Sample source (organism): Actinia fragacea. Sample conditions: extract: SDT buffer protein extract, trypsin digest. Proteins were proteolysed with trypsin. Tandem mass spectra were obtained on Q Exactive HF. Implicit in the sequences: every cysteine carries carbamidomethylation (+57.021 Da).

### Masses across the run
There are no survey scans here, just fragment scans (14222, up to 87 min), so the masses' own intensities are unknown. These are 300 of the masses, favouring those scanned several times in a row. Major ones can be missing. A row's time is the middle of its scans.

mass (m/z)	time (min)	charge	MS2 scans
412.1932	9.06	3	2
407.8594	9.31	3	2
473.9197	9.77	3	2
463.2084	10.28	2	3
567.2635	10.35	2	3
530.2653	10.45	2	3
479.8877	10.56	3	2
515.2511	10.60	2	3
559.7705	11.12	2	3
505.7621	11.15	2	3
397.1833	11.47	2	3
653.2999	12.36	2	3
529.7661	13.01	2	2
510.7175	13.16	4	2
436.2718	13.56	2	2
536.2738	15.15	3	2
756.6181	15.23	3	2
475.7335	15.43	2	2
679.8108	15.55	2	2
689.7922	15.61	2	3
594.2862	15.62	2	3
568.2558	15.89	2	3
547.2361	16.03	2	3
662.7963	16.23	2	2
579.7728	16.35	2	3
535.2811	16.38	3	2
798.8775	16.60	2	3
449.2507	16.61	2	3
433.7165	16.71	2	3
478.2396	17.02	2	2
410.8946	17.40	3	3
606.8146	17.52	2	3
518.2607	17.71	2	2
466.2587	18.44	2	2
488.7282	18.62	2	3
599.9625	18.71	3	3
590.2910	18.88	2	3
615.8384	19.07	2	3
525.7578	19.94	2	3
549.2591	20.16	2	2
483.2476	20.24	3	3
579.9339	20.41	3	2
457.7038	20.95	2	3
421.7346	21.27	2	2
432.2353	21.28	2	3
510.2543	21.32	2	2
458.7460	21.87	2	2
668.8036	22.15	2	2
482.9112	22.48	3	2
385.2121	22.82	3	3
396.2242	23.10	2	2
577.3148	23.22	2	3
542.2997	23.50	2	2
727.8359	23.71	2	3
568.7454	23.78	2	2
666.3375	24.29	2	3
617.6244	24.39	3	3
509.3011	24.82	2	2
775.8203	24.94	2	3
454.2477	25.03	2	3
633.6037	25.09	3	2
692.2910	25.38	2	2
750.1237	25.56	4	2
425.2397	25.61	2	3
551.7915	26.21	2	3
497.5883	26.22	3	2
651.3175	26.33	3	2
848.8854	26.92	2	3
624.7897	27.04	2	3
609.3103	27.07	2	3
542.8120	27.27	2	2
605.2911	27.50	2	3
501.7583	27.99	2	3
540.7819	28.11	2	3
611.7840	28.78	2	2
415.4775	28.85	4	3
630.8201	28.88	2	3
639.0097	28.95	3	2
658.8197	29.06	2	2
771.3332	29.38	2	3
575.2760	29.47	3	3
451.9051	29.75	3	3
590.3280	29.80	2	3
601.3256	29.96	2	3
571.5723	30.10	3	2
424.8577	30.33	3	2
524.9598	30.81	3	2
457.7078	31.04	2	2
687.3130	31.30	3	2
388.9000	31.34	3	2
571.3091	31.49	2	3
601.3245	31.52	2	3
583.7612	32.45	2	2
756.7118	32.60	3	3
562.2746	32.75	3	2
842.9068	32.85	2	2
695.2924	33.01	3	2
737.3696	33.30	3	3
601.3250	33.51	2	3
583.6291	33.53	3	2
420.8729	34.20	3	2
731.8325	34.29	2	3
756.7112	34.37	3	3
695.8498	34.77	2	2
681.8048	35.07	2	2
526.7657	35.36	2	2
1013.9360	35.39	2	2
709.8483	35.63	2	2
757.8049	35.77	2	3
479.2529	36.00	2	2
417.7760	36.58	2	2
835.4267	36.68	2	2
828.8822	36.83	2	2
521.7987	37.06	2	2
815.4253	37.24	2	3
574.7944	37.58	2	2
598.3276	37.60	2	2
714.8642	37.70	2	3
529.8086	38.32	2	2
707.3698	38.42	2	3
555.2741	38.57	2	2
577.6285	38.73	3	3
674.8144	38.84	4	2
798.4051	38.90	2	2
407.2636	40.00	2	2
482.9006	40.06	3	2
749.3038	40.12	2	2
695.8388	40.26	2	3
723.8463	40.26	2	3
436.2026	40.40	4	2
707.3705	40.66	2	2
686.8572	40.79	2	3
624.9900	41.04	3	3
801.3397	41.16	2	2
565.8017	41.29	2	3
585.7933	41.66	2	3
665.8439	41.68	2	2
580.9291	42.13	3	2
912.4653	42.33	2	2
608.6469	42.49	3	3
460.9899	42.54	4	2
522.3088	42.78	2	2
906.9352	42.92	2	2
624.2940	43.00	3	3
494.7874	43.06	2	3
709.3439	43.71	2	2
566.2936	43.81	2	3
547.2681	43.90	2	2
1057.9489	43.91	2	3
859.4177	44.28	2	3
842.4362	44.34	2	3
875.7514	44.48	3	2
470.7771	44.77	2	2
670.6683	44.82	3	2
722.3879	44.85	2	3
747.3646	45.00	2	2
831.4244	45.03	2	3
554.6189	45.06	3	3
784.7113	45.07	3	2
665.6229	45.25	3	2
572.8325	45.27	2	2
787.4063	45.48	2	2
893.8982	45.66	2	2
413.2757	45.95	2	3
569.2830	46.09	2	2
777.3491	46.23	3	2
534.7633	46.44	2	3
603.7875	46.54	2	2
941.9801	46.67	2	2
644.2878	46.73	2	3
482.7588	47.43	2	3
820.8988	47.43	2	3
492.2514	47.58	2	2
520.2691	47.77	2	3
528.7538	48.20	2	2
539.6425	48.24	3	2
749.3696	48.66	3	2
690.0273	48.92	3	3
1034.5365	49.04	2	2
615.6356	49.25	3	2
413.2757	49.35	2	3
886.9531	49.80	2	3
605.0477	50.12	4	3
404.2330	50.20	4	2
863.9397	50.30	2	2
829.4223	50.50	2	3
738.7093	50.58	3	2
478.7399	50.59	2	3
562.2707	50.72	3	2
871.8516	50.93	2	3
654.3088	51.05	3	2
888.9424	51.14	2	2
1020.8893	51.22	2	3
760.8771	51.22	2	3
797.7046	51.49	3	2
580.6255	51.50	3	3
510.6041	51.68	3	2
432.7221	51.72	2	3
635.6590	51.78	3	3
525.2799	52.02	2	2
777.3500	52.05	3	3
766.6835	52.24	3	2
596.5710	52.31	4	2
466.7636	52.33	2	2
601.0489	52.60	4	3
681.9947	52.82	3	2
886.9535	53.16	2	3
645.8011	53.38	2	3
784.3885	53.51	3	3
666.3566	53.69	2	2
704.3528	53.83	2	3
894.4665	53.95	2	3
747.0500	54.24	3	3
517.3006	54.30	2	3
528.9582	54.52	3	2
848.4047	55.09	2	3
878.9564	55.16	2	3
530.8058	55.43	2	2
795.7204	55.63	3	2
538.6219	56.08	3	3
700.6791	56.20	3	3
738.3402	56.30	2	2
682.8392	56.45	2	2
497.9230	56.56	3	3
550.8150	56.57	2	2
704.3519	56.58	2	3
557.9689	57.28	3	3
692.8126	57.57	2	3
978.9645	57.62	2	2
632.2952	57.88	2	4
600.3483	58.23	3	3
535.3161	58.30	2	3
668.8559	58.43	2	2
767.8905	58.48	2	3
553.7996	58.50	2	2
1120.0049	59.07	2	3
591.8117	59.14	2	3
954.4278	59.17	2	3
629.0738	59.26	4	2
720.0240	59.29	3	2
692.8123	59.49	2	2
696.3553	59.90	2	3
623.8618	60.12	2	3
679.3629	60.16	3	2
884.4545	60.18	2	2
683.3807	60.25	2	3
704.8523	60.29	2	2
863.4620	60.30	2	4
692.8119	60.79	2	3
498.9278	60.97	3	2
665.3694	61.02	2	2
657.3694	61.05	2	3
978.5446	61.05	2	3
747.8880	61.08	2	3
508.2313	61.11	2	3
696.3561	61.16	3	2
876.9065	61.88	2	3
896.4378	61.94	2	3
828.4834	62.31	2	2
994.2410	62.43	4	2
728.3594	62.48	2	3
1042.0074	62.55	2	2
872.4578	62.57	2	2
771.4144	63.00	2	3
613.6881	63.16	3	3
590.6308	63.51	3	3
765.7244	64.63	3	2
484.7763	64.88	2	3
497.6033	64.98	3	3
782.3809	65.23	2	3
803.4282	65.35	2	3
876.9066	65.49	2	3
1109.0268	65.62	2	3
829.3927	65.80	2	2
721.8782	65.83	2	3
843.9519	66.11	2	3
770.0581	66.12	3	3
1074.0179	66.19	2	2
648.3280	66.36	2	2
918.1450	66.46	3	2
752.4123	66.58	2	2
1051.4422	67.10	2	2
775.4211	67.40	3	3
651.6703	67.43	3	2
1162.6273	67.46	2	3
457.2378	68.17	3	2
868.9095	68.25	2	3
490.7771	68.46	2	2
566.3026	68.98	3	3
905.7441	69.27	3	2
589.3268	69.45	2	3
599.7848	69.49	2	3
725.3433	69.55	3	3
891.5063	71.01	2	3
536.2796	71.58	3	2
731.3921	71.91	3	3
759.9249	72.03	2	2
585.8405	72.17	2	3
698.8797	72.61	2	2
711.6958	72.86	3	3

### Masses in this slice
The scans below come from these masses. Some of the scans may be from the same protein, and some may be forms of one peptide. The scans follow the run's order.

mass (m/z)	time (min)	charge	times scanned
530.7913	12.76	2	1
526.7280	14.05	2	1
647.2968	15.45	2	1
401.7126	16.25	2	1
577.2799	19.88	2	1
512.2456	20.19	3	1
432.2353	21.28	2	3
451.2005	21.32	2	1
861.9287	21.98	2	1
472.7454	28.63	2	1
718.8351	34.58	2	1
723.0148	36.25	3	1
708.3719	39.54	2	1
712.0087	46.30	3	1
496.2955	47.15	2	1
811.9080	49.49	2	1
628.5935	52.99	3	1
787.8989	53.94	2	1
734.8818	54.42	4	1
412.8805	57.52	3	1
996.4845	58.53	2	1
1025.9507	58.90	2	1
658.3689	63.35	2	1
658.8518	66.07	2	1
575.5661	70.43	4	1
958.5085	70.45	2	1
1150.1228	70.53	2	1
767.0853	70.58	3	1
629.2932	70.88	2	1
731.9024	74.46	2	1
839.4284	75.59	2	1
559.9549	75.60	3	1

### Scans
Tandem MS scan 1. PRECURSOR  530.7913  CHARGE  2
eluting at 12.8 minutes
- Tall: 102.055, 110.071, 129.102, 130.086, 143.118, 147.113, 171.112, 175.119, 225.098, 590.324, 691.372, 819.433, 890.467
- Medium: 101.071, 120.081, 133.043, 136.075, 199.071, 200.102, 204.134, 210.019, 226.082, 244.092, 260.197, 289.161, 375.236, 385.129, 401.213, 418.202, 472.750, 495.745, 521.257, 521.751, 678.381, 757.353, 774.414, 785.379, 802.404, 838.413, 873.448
Assignment: AVAQTSQSIR, 0.99
From: Uncharacterized protein LOC116289233 (LOC116289233, A0A6P8H9Z6, Actinia tenebrosa)
Peak labels:
y1 +R 175.119
y3 +SI 375.236
y5 +SQ 590.324
y6 +T 691.372
y7 +Q 819.433
y8 +A 890.467
b2 +AV 171.112
y7-NH3 802.404
y7-H2O 2+ 401.213
y8-NH3 873.448
a2 143.118
int. AQ 200.102
immonium Q 101.071

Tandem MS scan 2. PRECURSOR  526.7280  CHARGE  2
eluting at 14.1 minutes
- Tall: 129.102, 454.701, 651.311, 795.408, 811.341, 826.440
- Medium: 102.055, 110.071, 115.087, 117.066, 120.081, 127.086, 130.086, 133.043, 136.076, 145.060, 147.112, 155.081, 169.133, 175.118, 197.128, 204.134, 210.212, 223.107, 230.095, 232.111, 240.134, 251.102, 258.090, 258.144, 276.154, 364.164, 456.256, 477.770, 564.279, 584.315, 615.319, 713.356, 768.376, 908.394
Assignment: SGPCSSLCGK, 0.99
From: A disintegrin and metalloproteinase with thrombospondin motifs 16-like (LOC116307800, A0A6P8J221, Actinia tenebrosa)
Peak labels:
y1 +K 147.112
y2 +G 204.134
y3 +C 364.164
y5 +SL 564.279
y6 +S 651.311
y7 +C 811.341
y8 +P 908.394
y8 2+ 454.701
b2 +SG 145.060
y1-H2O 129.102
y1-NH3 130.086
a2 117.066
int. GP-CO 127.086
int. GP 155.081
int. PC-CO 230.095
int. PC 258.090
immonium C(cam) 133.043

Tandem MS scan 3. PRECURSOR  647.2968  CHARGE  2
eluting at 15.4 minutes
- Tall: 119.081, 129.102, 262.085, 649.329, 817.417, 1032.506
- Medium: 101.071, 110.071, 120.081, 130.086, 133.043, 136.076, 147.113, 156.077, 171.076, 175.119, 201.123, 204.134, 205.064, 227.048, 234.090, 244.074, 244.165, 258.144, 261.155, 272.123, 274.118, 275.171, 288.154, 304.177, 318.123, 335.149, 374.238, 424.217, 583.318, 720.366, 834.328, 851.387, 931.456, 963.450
Assignment: TCTNPAPQYGGK, 0.99
From: Uncharacterized protein LOC116303960 (LOC116303960, A0A6P8IT64, Actinia tenebrosa)
Peak labels:
y1 +K 147.113
y2 +G 204.134
y3 +G 261.155
y4 +Y 424.217
y6 +PQ 649.329
y7 +A 720.366
y8 +P 817.417
y9 +N 931.456
y10 +T 1032.506
b2 +TC 262.085
y1-H2O 129.102
y1-NH3 130.086
b2-H2O 244.074
a2 234.090
immonium Q 101.071
immonium C(cam) 133.043
immonium Y 136.076

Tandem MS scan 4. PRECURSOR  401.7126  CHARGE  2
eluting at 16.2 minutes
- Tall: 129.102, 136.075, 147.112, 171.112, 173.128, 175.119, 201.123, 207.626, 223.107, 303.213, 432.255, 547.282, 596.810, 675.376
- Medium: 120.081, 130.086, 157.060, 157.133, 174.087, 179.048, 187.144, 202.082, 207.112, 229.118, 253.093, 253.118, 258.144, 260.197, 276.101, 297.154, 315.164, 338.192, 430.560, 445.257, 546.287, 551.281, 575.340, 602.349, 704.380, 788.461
Assignment: not identified

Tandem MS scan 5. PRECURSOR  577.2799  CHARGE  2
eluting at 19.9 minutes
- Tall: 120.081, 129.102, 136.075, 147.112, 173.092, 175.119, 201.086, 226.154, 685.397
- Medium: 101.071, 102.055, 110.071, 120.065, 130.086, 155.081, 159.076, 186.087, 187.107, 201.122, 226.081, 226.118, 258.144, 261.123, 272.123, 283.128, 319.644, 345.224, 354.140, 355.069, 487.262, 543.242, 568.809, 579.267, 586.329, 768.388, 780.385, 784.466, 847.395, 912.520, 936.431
Assignment: AEANPKPYYT, 0.99
From: Carcinoembryonic antigen-related cell adhesion molecule 5-like (LOC116287136, A0A6P8GZP1, Actinia tenebrosa)
Peak labels:
y1 +T 120.065
y2 +Y 283.128
y4 +PY 543.242
y6 +PK 768.388
b2 +AE 201.086
b3 +A 272.123
y1-H2O 102.055
a2 173.092
immonium Y 136.075

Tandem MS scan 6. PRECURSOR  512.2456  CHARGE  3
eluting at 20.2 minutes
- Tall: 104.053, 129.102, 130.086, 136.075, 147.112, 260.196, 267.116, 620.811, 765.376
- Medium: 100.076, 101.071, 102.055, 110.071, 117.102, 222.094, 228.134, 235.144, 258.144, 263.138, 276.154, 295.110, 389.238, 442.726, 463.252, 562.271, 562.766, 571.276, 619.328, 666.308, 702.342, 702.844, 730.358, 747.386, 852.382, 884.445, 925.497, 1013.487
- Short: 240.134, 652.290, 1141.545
Assignment: MYVQEHQTELEK, 0.99
From: Endothelin-converting enzyme 1-like (LOC116308221, A0A6P8J499, Actinia tenebrosa)
Peak labels:
y1 +K 147.112
y2 +E 276.154
y3 +L 389.238
y5 +TE 619.328
y6 +Q 747.386
y7 +H 884.445
y7 2+ 442.726
y8 +E 1013.487
y9 +Q 1141.545
y9 2+ 571.276
y10 2+ +V 620.811
y11 2+ +Y 702.342
b2 +MY 295.110
y1-H2O 129.102
y1-NH3 130.086
y2-H2O 258.144
y6-NH3 730.358
y9-H2O 2+ 562.271
y9-NH3 2+ 562.766
a2 267.116
int. VQ 228.134
int. YV-CO 235.144
int. YV 263.138
immonium Q 101.071
immonium E 102.055
immonium M 104.053
immonium H 110.071
immonium Y 136.075
y11 2+ iso1 702.844

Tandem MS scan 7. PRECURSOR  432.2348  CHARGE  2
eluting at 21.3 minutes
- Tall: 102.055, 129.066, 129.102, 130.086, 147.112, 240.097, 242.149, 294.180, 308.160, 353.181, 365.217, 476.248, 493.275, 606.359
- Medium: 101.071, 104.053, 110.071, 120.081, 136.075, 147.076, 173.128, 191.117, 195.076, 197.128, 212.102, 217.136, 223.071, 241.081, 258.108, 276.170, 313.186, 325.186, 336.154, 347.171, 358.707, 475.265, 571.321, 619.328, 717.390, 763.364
Assignment: EQIQAFK, 0.90
From: Endothelin-converting enzyme 1-like (LOC116308221, A0A6P8J499, Actinia tenebrosa)
Peak labels:
y1 +K 147.112
y2 +F 294.180
y3 +A 365.217
y4 +Q 493.275
y5 +I 606.359
b2 +EQ 258.108
y1-H2O 129.102
y1-NH3 130.086
y2-H2O 276.170
y4-H2O 475.265
y4-NH3 476.248
y6-NH3 717.390
b2-H2O 240.097
b2-NH3 241.081
b3-H2O 353.181
a1 102.055
int. QI 242.149
int. IQA 313.186
int. QAF 347.171
immonium Q 101.071
immonium F 120.081

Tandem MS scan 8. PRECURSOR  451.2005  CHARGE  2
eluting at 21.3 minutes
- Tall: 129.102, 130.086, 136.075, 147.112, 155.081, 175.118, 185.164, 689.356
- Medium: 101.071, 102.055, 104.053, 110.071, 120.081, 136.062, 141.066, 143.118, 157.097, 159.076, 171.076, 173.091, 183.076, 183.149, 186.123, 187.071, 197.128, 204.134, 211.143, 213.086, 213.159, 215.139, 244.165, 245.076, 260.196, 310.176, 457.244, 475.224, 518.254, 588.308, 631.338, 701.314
Assignment: EADEFYK, 0.70; else something else, 0.30
From: Uncharacterized protein YMR196W-like isoform X1 (LOC116293963, A0A6P8HXD4, Actinia tenebrosa), if the peptide is right
Peak labels:
y1 +K 147.112
y2 +Y 310.176
y3 +F 457.244
y5 +DE 701.314
y1-H2O 129.102
y1-NH3 130.086
b2-H2O 183.076
a1 102.055
a2 173.091
immonium F 120.081
immonium Y 136.075

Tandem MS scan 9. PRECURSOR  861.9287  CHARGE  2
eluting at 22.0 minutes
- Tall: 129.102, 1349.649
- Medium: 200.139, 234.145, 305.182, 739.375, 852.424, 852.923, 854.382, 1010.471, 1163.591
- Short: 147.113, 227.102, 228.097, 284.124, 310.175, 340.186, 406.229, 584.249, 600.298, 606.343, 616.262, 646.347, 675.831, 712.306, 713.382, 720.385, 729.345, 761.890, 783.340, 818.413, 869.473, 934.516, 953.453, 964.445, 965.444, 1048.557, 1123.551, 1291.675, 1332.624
Assignment: SSAKPEIGVAAQNCYK, 0.99
From: Triosephosphate isomerase (LOC116304410, A0A6P8IS64, Actinia tenebrosa)
Peak labels:
y1 +K 147.113
y2 +Y 310.175
y4 +NC 584.249
y5 +Q 712.306
y6 +A 783.340
y7 +A 854.382
y8 +V 953.453
y9 +G 1010.471
y10 +I 1123.551
y12 +PE 1349.649
y13 2+ +K 739.375
y15 2+ +SA 818.413
b6 600.298
b7 +I 713.382
b9 +GV 869.473
y1-H2O 129.102
y12-NH3 1332.624
b3-H2O 228.097
precursor-H2O 2+ 852.923
int. AK 200.139
int. PE 227.102
int. PEI 340.186

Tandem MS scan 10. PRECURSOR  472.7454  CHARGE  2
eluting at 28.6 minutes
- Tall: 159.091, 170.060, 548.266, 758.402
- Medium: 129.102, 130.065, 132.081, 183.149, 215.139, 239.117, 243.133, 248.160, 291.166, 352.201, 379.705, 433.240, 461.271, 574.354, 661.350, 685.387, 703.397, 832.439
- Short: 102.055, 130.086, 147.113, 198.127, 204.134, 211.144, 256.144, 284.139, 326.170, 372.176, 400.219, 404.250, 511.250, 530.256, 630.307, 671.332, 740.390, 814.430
Assignment: WPIDGQTK, 0.99
From: Endothelin-converting enzyme 1-like (LOC116308221, A0A6P8J499, Actinia tenebrosa)
Peak labels:
y1 +K 147.113
y2 +T 248.160
y4 +GQ 433.240
y5 +D 548.266
y6 +I 661.350
y7 +P 758.402
y7 2+ 379.705
b2 +WP 284.139
y1-H2O 129.102
y1-NH3 130.086
y5-H2O 530.256
y7-H2O 740.390
a2 256.144
int. PI-CO 183.149
int. PI 211.144
int. PID 326.170
int. PIDGQ 511.250
immonium W 159.091

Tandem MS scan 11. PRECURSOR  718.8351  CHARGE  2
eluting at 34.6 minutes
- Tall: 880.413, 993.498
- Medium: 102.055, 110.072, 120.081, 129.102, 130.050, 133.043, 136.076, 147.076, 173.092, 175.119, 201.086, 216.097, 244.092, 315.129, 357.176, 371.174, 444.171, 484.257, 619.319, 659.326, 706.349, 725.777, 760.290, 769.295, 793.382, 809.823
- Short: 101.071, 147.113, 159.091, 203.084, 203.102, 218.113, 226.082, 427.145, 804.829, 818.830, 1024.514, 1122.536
Assignment: AENEISSSPFAER, 0.99
From: Uncharacterized protein YMR196W-like isoform X1 (LOC116293963, A0A6P8HXD4, Actinia tenebrosa)
Peak labels:
y1 +R 175.119
y5 619.319
y6 +S 706.349
y7 +S 793.382
y8 +S 880.413
y9 +I 993.498
y10 +E 1122.536
b2 +AE 201.086
b3 +N 315.129
b4 +E 444.171
b4-NH3 427.145
a2 173.092
int. EN-CO 216.097
int. EN-H2O 226.082
int. EN 244.092
int. NEI 357.176
immonium E 102.055
immonium F 120.081

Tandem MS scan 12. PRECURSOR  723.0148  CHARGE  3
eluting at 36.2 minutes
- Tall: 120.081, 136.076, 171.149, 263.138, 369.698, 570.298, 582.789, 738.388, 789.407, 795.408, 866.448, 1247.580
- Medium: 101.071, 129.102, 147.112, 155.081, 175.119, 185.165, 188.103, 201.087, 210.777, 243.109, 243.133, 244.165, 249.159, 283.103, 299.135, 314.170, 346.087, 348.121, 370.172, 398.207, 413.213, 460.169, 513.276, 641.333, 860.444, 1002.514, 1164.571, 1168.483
Assignment: GNAGLFGSQGNP(ox)GQAGPAGPSGPR, 0.40; else something else, 0.60
From: Collagen alpha-1(I) chain-like (LOC116295454, A0A6P8I2P7, Actinia tenebrosa), if the peptide is right
Peak labels:
y1 +R 175.119
y5 513.276
y6 +G 570.298
y7 +A 641.333
y8 +P 738.388
y8 2+ 369.698
y9 +G 795.408
y9 2+ 398.207
y10 +A 866.448
y13 +P(ox)GQ 1164.571
y13 2+ 582.789
b3 +GNA 243.109
b5 +GL 413.213
b4-NH3 283.103
int. GP 155.081
int. P(ox)GQ 299.135
int. P(ox)GQA 370.172
immonium Q 101.071
immonium F 120.081

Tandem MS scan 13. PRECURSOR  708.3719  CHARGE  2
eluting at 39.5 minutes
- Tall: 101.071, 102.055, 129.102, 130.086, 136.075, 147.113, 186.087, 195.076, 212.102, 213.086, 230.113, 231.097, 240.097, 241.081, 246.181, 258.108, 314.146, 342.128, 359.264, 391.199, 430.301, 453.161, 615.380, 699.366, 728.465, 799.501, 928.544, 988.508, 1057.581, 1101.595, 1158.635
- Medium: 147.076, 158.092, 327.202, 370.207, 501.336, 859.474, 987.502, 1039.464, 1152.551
Assignment: no reliable match

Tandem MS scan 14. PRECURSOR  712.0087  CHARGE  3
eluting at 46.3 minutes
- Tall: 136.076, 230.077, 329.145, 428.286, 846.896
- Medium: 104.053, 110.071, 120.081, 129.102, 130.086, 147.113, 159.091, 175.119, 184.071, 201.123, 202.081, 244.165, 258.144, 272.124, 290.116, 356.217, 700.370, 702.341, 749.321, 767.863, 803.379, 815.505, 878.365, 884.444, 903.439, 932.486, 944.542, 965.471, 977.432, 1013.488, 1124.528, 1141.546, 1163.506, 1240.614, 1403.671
Relative to scan 6, this peptide measures about 599.29 Da heavier. Recurring here: scan 6's y1, y7, y8, y9 and y11 2+.
Assignment: NDVISAMYVQEHQTELEK, 0.99
From: Endothelin-converting enzyme 1-like (LOC116308221, A0A6P8J499, Actinia tenebrosa)
Peak labels:
y1 +K 147.113
y7 884.444
y8 +E 1013.488
y9 +Q 1141.546
y10 +V 1240.614
y11 +Y 1403.671
y11 2+ 702.341
y12 2+ +M 767.863
y13 2+ +A 803.379
y14 2+ +S 846.896
y15 2+ +I 903.439
b2 +ND 230.077
b3 +V 329.145
y1-H2O 129.102
y1-NH3 130.086
y2-H2O 258.144
y9-NH3 1124.528
a2 202.081
int. IS 201.123
int. SAM 290.116
immonium M 104.053
immonium H 110.071
immonium Y 136.076

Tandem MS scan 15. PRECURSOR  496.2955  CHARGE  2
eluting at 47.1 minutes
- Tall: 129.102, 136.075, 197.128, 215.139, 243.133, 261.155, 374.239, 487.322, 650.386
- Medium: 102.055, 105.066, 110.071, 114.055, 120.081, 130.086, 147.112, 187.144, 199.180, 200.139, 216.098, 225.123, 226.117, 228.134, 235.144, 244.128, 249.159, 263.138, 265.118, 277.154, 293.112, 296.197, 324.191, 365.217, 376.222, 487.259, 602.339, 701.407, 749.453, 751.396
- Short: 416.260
Assignment: ELVYLLNK, 0.99
From: Hypoxia up-regulated protein 1 (LOC116287920, A0A6P8H4W9, Actinia tenebrosa)
Peak labels:
y1 +K 147.112
y2 +N 261.155
y3 +L 374.239
y4 +L 487.322
y5 +Y 650.386
y6 +V 749.453
b2 +EL 243.133
y1-H2O 129.102
y1-NH3 130.086
y2-NH3 244.128
b2-H2O 225.123
b3-H2O 324.191
a1 102.055
a2 215.139
int. LN-CO 200.139
int. LN 228.134
int. VY-CO 235.144
int. YL-CO 249.159
int. VY 263.138
int. YL 277.154
int. LVY 376.222
immonium Y 136.075

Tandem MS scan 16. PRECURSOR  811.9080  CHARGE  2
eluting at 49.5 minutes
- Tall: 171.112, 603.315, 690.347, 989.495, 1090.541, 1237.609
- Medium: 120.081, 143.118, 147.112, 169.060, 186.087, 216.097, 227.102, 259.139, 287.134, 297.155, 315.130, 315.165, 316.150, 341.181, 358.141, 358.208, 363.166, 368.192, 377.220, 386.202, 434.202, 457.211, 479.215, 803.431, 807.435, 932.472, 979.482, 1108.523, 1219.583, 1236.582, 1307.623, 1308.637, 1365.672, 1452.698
Assignment: VASGAFTGEISPEMVK, 0.99
From: Triosephosphate isomerase (LOC116304410, A0A6P8IS64, Actinia tenebrosa)
Peak labels:
y1 +K 147.112
y3 +MV 377.220
y5 +PE 603.315
y6 +S 690.347
y7 +I 803.431
y8 +E 932.472
y9 +G 989.495
y10 +T 1090.541
y11 +F 1237.609
y12 +A 1308.637
y13 +G 1365.672
y14 +S 1452.698
b2 +VA 171.112
b4 +SG 315.165
b5 +A 386.202
b4-H2O 297.155
b5-H2O 368.192
a2 143.118
a5 358.208
int. ASG 216.097
int. PE 227.102
int. ASGA 287.134
int. PEM 358.141
int. SGAF 363.166
int. PEMV 457.211
immonium F 120.081

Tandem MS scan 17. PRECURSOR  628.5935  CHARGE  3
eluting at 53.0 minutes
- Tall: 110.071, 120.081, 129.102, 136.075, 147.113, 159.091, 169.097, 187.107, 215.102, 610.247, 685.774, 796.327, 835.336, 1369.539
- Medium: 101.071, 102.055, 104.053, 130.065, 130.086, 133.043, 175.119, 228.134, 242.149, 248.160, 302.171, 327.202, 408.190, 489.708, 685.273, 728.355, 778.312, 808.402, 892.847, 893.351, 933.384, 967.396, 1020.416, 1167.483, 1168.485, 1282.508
Assignment: none found

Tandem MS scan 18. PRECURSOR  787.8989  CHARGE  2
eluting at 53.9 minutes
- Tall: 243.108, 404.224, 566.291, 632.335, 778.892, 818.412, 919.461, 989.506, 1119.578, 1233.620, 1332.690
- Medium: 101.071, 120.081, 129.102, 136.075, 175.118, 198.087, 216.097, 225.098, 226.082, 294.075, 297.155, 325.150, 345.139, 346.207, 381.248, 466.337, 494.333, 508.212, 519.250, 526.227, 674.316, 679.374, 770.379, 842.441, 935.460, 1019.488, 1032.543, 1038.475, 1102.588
Assignment: TNEQLFYIGYAQK, 0.99
From: Endothelin-converting enzyme 1-like (LOC116308221, A0A6P8J499, Actinia tenebrosa)
Peak labels:
y3 +AQK 346.207
y5 +GY 566.291
y6 +I 679.374
y7 +Y 842.441
y8 +F 989.506
y9 +L 1102.588
b2 +TN 216.097
b3 +E 345.139
y1-H2O 129.102
b2-H2O 198.087
precursor-H2O 2+ 778.892
immonium Q 101.071
immonium F 120.081
immonium Y 136.075

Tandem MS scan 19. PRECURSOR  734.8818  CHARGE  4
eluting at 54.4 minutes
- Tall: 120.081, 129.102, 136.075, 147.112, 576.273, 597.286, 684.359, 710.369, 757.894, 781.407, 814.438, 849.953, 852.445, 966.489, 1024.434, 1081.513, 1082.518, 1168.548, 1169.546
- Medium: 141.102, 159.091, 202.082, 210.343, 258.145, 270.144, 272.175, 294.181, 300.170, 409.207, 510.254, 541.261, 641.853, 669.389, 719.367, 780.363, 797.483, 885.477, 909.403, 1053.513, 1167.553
Assignment: KLGEQLKPQESEFLAANSNAALSSFEK, 0.99
From: Protein LZIC-like (LOC116291430, A0A6P8HHN3, Actinia tenebrosa)
Peak labels:
y1 +K 147.112
y4 +SFE 510.254
y5 +S 597.286
y6 +L 710.369
y7 +A 781.407
y8 +A 852.445
y9 +N 966.489
y10 +S 1053.513
y11 +N 1167.553
b6 669.389
b7 +K 797.483
b12 2+ 684.359
b13 2+ +F 757.894
b14 2+ +L 814.438
b15 2+ +A 849.953
b16 2+ +A 885.477
b20 3+ 719.367
y1-H2O 129.102
y2-H2O 258.145
b3-H2O 2+ 141.102
b5-NH3 2+ 270.144
int. NS 202.082
immonium F 120.081

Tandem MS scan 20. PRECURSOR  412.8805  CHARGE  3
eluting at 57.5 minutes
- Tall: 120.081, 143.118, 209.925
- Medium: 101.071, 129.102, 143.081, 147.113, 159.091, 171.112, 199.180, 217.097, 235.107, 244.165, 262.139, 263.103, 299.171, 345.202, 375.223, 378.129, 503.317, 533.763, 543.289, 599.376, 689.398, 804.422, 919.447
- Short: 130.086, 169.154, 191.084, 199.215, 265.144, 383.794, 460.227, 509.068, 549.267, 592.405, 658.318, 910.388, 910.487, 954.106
Assignment: GLFDDWKLDK, 0.99
From: Lipoxygenase homology domain-containing protein 1-like (LOC116288379, A0A6P8HEM2, Actinia tenebrosa)
Peak labels:
y1 +K 147.113
y2 +D 262.139
y3 +L 375.223
y4 +K 503.317
y5 +W 689.398
y5 2+ 345.202
y6 +D 804.422
y7 +D 919.447
y7 2+ 460.227
y8 2+ +F 533.763
b2 +GL 171.112
y1-H2O 129.102
y1-NH3 130.086
a2 143.118
int. FD-CO 235.107
int. FD 263.103
int. FDD 378.129
int. DWKL 543.289
immonium F 120.081
immonium W 159.091

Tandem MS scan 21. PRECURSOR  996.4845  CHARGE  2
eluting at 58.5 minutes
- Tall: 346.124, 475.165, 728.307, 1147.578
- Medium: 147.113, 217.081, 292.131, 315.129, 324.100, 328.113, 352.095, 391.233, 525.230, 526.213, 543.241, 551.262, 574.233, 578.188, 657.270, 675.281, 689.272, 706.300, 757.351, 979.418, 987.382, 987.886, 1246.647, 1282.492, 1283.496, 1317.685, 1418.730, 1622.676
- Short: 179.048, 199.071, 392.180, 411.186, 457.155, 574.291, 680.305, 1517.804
Assignment: no confident match

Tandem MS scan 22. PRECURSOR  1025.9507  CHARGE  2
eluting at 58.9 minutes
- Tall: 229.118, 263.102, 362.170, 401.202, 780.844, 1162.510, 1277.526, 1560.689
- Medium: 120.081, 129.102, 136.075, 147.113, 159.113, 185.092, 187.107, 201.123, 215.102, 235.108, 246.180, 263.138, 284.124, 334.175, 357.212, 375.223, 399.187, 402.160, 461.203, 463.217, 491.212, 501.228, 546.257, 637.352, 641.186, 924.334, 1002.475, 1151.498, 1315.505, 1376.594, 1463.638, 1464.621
Assignment: FDVEPSVDCSYDYVEVK, 0.99
From: Uncharacterized protein LOC116298201 (LOC116298201, A0A6P8I1M4, Actinia tenebrosa)
Peak labels:
y1 +K 147.113
y2 +V 246.180
y3 +E 375.223
y5 +YV 637.352
y8 +SYD 1002.475
y9 +C 1162.510
y10 +D 1277.526
y11 +V 1376.594
y12 +S 1463.638
y13 +P 1560.689
y13 2+ 780.844
b2 +FD 263.102
b3 +V 362.170
b4 +E 491.212
y1-H2O 129.102
y3-H2O 357.212
a2 235.108
a3 334.175
a4 463.217
int. SV-CO 159.113
int. PS 185.092
int. SV 187.107
int. VE-CO 201.123
int. DV 215.102
int. VE 229.118
int. YV 263.138
int. PSVD 399.187
immonium F 120.081
immonium Y 136.075

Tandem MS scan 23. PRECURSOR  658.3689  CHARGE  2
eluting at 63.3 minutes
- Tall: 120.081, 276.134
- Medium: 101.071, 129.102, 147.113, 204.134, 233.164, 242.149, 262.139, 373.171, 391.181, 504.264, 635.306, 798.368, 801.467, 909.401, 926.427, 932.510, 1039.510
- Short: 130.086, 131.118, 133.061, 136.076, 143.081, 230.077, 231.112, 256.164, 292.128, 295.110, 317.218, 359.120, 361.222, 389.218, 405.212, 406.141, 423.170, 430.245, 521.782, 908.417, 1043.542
Assignment: AALQMEELLIGK, 0.99
From: Uncharacterized protein LOC116298201 (LOC116298201, A0A6P8I1M4, Actinia tenebrosa)
Peak labels:
y1 +K 147.113
y2 +G 204.134
y3 +I 317.218
y7 801.467
y8 +M 932.510
b2 +AA 143.081
b3 +L 256.164
y1-H2O 129.102
y1-NH3 130.086
y9-NH3 1043.542
y9-H2O 2+ 521.782
immonium Q 101.071

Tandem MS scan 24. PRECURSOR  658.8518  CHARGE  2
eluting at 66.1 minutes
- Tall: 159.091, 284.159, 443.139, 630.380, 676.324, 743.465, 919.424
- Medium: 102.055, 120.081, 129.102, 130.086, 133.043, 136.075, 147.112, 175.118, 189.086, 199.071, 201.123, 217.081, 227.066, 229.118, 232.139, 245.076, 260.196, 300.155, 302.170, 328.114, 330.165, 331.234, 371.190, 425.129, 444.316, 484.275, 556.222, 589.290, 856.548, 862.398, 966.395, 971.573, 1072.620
Assignment: EDTDLLGELALK, 0.99
From: Uncharacterized protein LOC116291958 (LOC116291958, A0A6P8HF54, Actinia tenebrosa)
Peak labels:
y1 +K 147.112
y2 +L 260.196
y3 +A 331.234
y4 +L 444.316
y6 +GE 630.380
y7 +L 743.465
y8 +L 856.548
y9 +D 971.573
y10 +T 1072.620
b2 +ED 245.076
y1-H2O 129.102
y1-NH3 130.086
b2-H2O 227.066
b3-H2O 328.114
b4-H2O 443.139
b5-H2O 556.222
a1 102.055
a2 217.081
int. DL-CO 201.123
int. DL 229.118
int. LGE 300.155
int. TDL 330.165
int. GELA 371.190

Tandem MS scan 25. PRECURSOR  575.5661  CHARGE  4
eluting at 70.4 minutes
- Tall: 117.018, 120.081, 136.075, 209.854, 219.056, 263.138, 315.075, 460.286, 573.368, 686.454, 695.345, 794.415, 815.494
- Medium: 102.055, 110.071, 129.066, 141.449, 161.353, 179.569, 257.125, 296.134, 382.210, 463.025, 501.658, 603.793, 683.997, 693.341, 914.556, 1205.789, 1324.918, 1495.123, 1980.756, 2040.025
Assignment: TGHLSQAVYTQQAVEILTALR, 0.90
From: Protein LZIC-like (LOC116291430, A0A6P8HHN3, Actinia tenebrosa)
Peak labels:
y4 460.286
y5 +L 573.368
y6 +I 686.454
y7 +E 815.494
y8 +V 914.556
b3 +TGH 296.134
b7 695.345
b8 +V 794.415
b13 2+ 693.341
int. QQ 257.125
int. VY 263.138
immonium E 102.055
immonium H 110.071
immonium Y 136.075

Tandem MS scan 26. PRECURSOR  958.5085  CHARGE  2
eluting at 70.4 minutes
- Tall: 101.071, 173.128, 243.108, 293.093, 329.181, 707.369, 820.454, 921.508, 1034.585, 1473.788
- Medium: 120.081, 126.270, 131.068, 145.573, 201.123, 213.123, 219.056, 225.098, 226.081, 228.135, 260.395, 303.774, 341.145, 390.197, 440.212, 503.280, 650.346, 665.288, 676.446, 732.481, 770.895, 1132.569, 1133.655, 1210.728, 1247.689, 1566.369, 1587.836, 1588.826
Assignment: SIQNPENVLTIGFLNEK, 0.99
From: 5'-nucleotidase (LOC116302708, A0A6P8IMA7, Actinia tenebrosa)
Peak labels:
y3 +NEK 390.197
y4 +L 503.280
y5 +F 650.346
y6 +G 707.369
y7 +I 820.454
y8 +T 921.508
y9 +L 1034.585
y10 +V 1133.655
y11 +N 1247.689
y13 +PE 1473.788
y14 +N 1587.836
b2 +SI 201.123
b3 +Q 329.181
a2 173.128
int. LN 228.135
int. QN 243.108
int. NPE 341.145
int. PENV 440.212
immonium Q 101.071
immonium F 120.081
y14 iso1 1588.826

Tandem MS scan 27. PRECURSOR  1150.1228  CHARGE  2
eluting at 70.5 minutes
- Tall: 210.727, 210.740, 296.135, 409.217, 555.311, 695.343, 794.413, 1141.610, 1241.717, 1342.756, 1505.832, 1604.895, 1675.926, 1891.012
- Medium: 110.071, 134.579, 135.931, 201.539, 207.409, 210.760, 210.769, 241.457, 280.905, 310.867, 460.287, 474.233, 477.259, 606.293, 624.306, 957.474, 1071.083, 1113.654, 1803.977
The same neutral mass as scan 25, in a different charge state and at about the same time. Shared peaks include scan 25's b3, b7, b8 and y4.
Assignment: TGHLSQAVYTQQAVEILTALR, 0.99
From: Protein LZIC-like (LOC116291430, A0A6P8HHN3, Actinia tenebrosa)
Peak labels:
y4 460.287
y10 1113.654
y11 +Q 1241.717
y12 +T 1342.756
y13 +Y 1505.832
y14 +V 1604.895
y15 +A 1675.926
y16 +Q 1803.977
y17 +S 1891.012
y19 2+ +HL 1071.083
b3 +TGH 296.135
b4 +L 409.217
b6 +SQ 624.306
b7 +A 695.343
b8 +V 794.413
b9 +Y 957.474
b6-H2O 606.293
precursor-NH3 2+ 1141.610
immonium H 110.071

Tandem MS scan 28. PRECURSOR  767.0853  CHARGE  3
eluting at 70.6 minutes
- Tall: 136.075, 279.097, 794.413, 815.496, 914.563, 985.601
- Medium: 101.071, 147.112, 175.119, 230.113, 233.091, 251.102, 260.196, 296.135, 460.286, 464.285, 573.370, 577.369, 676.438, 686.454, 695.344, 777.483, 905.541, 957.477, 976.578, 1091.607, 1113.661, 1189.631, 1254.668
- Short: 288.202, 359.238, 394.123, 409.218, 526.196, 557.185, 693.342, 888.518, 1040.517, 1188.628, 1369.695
The same neutral mass as scan 25, in a different charge state and at about the same time. The peaks in common include that scan's b7, b8, b13 2+, y4, y5, y6, y7 and y8.
Assignment: TGHLSQAVYTQQAVEILTALR, 0.99
From: Protein LZIC-like (LOC116291430, A0A6P8HHN3, Actinia tenebrosa)
Peak labels:
y1 +R 175.119
y2 +L 288.202
y3 +A 359.238
y4 +T 460.286
y5 +L 573.370
y6 +I 686.454
y7 +E 815.496
y8 +V 914.563
y9 +A 985.601
y10 +Q 1113.661
b3 +TGH 296.135
b4 +L 409.218
b7 +SQA 695.344
b8 +V 794.413
b9 +Y 957.477
b13 2+ 693.342
b10-H2O 1040.517
int. TQ 230.113
immonium Q 101.071
immonium Y 136.075

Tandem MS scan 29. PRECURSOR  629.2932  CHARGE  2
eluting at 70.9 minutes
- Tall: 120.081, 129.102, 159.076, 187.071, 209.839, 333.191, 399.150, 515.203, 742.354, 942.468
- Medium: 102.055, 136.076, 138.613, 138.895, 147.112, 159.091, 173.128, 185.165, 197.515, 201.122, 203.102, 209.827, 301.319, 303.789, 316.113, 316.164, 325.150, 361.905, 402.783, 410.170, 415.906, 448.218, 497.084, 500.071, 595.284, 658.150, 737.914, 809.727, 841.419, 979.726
Assignment: DAETVFFDWK, 0.99
From: Alpha-dioxygenase 2-like (LOC116304421, A0A6P8ISX8, Actinia tenebrosa)
Peak labels:
y1 +K 147.112
y2 +W 333.191
y3 +D 448.218
y4 +F 595.284
y5 +F 742.354
y6 +V 841.419
y7 +T 942.468
b2 +DA 187.071
b3 +E 316.113
y1-H2O 129.102
y2-NH3 316.164
b4-H2O 399.150
a2 159.076
int. TV-CO 173.128
int. TV 201.122
int. FFD 410.170
immonium E 102.055
immonium F 120.081
immonium W 159.091

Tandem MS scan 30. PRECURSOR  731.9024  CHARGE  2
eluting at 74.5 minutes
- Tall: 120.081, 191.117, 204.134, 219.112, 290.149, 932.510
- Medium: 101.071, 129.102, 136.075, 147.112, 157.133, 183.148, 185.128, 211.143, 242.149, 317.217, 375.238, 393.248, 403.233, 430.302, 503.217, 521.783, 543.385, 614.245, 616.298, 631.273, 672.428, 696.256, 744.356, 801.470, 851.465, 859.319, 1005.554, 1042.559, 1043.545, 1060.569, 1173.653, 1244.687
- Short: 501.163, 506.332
Compared with scan 23, this peptide measures about 147.07 Da heavier. The peaks in common include that scan's y1, y2, y3, y7 and y8. Shifted by that mass: that scan's b2 to 290.149 (b3 here), b3 to 403.233 (b4 here).
Assignment: FAALQMEELLIGK, 0.99
From: Uncharacterized protein LOC116298201 (LOC116298201, A0A6P8I1M4, Actinia tenebrosa)
Peak labels:
y1 +K 147.112
y2 +G 204.134
y3 +I 317.217
y4 +L 430.302
y5 +L 543.385
y6 +E 672.428
y7 +E 801.470
y8 +M 932.510
y9 +Q 1060.569
y10 +L 1173.653
y11 +A 1244.687
b2 +FA 219.112
b3 +A 290.149
b4 +L 403.233
y1-H2O 129.102
y9-H2O 1042.559
y9-NH3 1043.545
y9-H2O 2+ 521.783
a2 191.117
a4 375.238
int. AL-CO 157.133
int. AL 185.128
int. LQ 242.149
int. MEEL 503.217
immonium Q 101.071
immonium F 120.081

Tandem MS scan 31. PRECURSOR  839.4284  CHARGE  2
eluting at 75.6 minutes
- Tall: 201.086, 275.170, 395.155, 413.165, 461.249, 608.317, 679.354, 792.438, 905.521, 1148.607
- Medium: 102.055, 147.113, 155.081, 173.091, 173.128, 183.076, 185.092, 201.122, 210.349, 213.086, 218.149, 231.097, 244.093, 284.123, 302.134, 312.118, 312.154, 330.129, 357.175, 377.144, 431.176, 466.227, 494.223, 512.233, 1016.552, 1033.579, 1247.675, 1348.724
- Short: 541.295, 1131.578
Assignment: EAETVDQLLAFWGAK, 0.99
From: Uncharacterized protein LOC116295159 (LOC116295159, A0A6P8HTM5, Actinia tenebrosa)
Peak labels:
y1 +K 147.113
y2 +A 218.149
y3 +G 275.170
y4 +W 461.249
y5 +F 608.317
y6 +A 679.354
y7 +L 792.438
y8 +L 905.521
y9 +Q 1033.579
y10 +D 1148.607
y11 +V 1247.675
y12 +T 1348.724
b2 +EA 201.086
b3 +E 330.129
b4 +T 431.176
y2-NH3 201.122
y9-NH3 1016.552
y10-NH3 1131.578
b2-H2O 183.076
b3-H2O 312.118
b4-H2O 413.165
b5-H2O 512.233
a1 102.055
a2 173.091
a3 302.134
int. ET-H2O 213.086
int. ET 231.097
int. DQ 244.093
int. DQL 357.175

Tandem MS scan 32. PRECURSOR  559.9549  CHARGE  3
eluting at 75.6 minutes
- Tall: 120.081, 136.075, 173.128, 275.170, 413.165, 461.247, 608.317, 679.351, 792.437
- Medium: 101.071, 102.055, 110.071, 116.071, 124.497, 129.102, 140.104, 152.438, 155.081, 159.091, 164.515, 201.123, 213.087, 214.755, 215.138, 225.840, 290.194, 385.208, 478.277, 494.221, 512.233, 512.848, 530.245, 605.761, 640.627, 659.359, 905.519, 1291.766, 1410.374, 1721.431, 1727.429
The same neutral mass as scan 31, at another charge and at about the same time. The peaks in common include scan 31's y3, y4, y5, y6, y7 and y8.
Assignment: EAETVDQLLAFWGAK, 0.99
From: Uncharacterized protein LOC116295159 (LOC116295159, A0A6P8HTM5, Actinia tenebrosa)
Peak labels:
y3 +GAK 275.170
y4 +W 461.247
y5 +F 608.317
y6 +A 679.351
y7 +L 792.437
y8 +L 905.519
b5 530.245
y1-H2O 129.102
y2-NH3 201.123
b4-H2O 413.165
b5-H2O 512.233
a1 102.055
immonium Q 101.071
immonium F 120.081
immonium W 159.091

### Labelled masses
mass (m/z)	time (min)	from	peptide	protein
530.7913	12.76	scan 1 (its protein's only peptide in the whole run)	AVAQTSQSIR	Uncharacterized protein LOC116289233 (A0A6P8H9Z6) (rests on one peptide)
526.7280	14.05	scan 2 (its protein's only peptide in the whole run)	SGPCSSLCGK	A disintegrin and metalloproteinase with thrombospondin motifs 16-like (A0A6P8J221) (rests on one peptide)
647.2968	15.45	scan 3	TCTNPAPQYGGK	Uncharacterized protein LOC116303960 (A0A6P8IT64)
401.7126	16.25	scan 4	unknown	-
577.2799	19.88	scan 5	AEANPKPYYT	Carcinoembryonic antigen-related cell adhesion molecule 5-like (A0A6P8GZP1)
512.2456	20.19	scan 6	MYVQEHQTELEK	Endothelin-converting enzyme 1-like (A0A6P8J499)
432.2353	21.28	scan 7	EQIQAFK	Endothelin-converting enzyme 1-like (A0A6P8J499)
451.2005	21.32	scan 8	EADEFYK (uncertain)	Uncharacterized protein YMR196W-like isoform X1 (A0A6P8HXD4), if the peptide is right
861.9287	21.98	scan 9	SSAKPEIGVAAQNCYK	Triosephosphate isomerase (A0A6P8IS64)
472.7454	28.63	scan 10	WPIDGQTK	Endothelin-converting enzyme 1-like (A0A6P8J499)
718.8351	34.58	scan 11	AENEISSSPFAER	Uncharacterized protein YMR196W-like isoform X1 (A0A6P8HXD4)
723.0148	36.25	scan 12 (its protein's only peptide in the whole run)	GNAGLFGSQGNP(ox)GQAGPAGPSGPR (only a guess)	Collagen alpha-1(I) chain-like (A0A6P8I2P7), if the peptide is right (rests on one peptide)
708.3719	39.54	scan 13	unknown	-
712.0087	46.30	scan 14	NDVISAMYVQEHQTELEK	Endothelin-converting enzyme 1-like (A0A6P8J499)
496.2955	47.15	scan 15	ELVYLLNK	Hypoxia up-regulated protein 1 (A0A6P8H4W9)
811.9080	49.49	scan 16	VASGAFTGEISPEMVK	Triosephosphate isomerase (A0A6P8IS64)
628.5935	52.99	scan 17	unknown	-
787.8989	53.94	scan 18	TNEQLFYIGYAQK	Endothelin-converting enzyme 1-like (A0A6P8J499)
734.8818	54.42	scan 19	KLGEQLKPQESEFLAANSNAALSSFEK	Protein LZIC-like (A0A6P8HHN3)
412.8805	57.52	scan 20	GLFDDWKLDK	Lipoxygenase homology domain-containing protein 1-like (A0A6P8HEM2)
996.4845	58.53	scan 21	unknown	-
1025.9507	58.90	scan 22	FDVEPSVDCSYDYVEVK	Uncharacterized protein LOC116298201 (A0A6P8I1M4)
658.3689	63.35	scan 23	AALQMEELLIGK	Uncharacterized protein LOC116298201 (A0A6P8I1M4)
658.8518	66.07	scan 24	EDTDLLGELALK	Uncharacterized protein LOC116291958 (A0A6P8HF54)
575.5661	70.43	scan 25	TGHLSQAVYTQQAVEILTALR	Protein LZIC-like (A0A6P8HHN3)
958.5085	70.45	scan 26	SIQNPENVLTIGFLNEK	5'-nucleotidase (A0A6P8IMA7)
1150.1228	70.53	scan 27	TGHLSQAVYTQQAVEILTALR	Protein LZIC-like (A0A6P8HHN3)
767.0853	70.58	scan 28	TGHLSQAVYTQQAVEILTALR	Protein LZIC-like (A0A6P8HHN3)
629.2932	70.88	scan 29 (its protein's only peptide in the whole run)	DAETVFFDWK	Alpha-dioxygenase 2-like (A0A6P8ISX8) (rests on one peptide)
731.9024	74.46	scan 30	FAALQMEELLIGK	Uncharacterized protein LOC116298201 (A0A6P8I1M4)
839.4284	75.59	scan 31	EAETVDQLLAFWGAK	Uncharacterized protein LOC116295159 (A0A6P8HTM5)
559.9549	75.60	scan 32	EAETVDQLLAFWGAK	Uncharacterized protein LOC116295159 (A0A6P8HTM5)

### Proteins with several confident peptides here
- Scans 6, 7, 10, 14 and 18: 5 peptides of Endothelin-converting enzyme 1-like (LOC116308221, A0A6P8J499, Actinia tenebrosa). These scans cover residues 65-82, 93-99, 286-293 and 331-343 of its 407 residues.
- Scans 9 and 16: 2 peptides of Triosephosphate isomerase (LOC116304410, A0A6P8IS64, Actinia tenebrosa). These scans cover residues 52-83 of its 247 residues.
- Scans 19, 25, 27 and 28: 2 peptides of Protein LZIC-like (LOC116291430, A0A6P8HHN3, Actinia tenebrosa). These scans cover residues 119-166 of its 190 residues.
- Scans 22, 23 and 30: 3 peptides of Uncharacterized protein LOC116298201 (LOC116298201, A0A6P8I1M4, Actinia tenebrosa). These scans cover residues 71-87 and 504-516 of its 589 residues.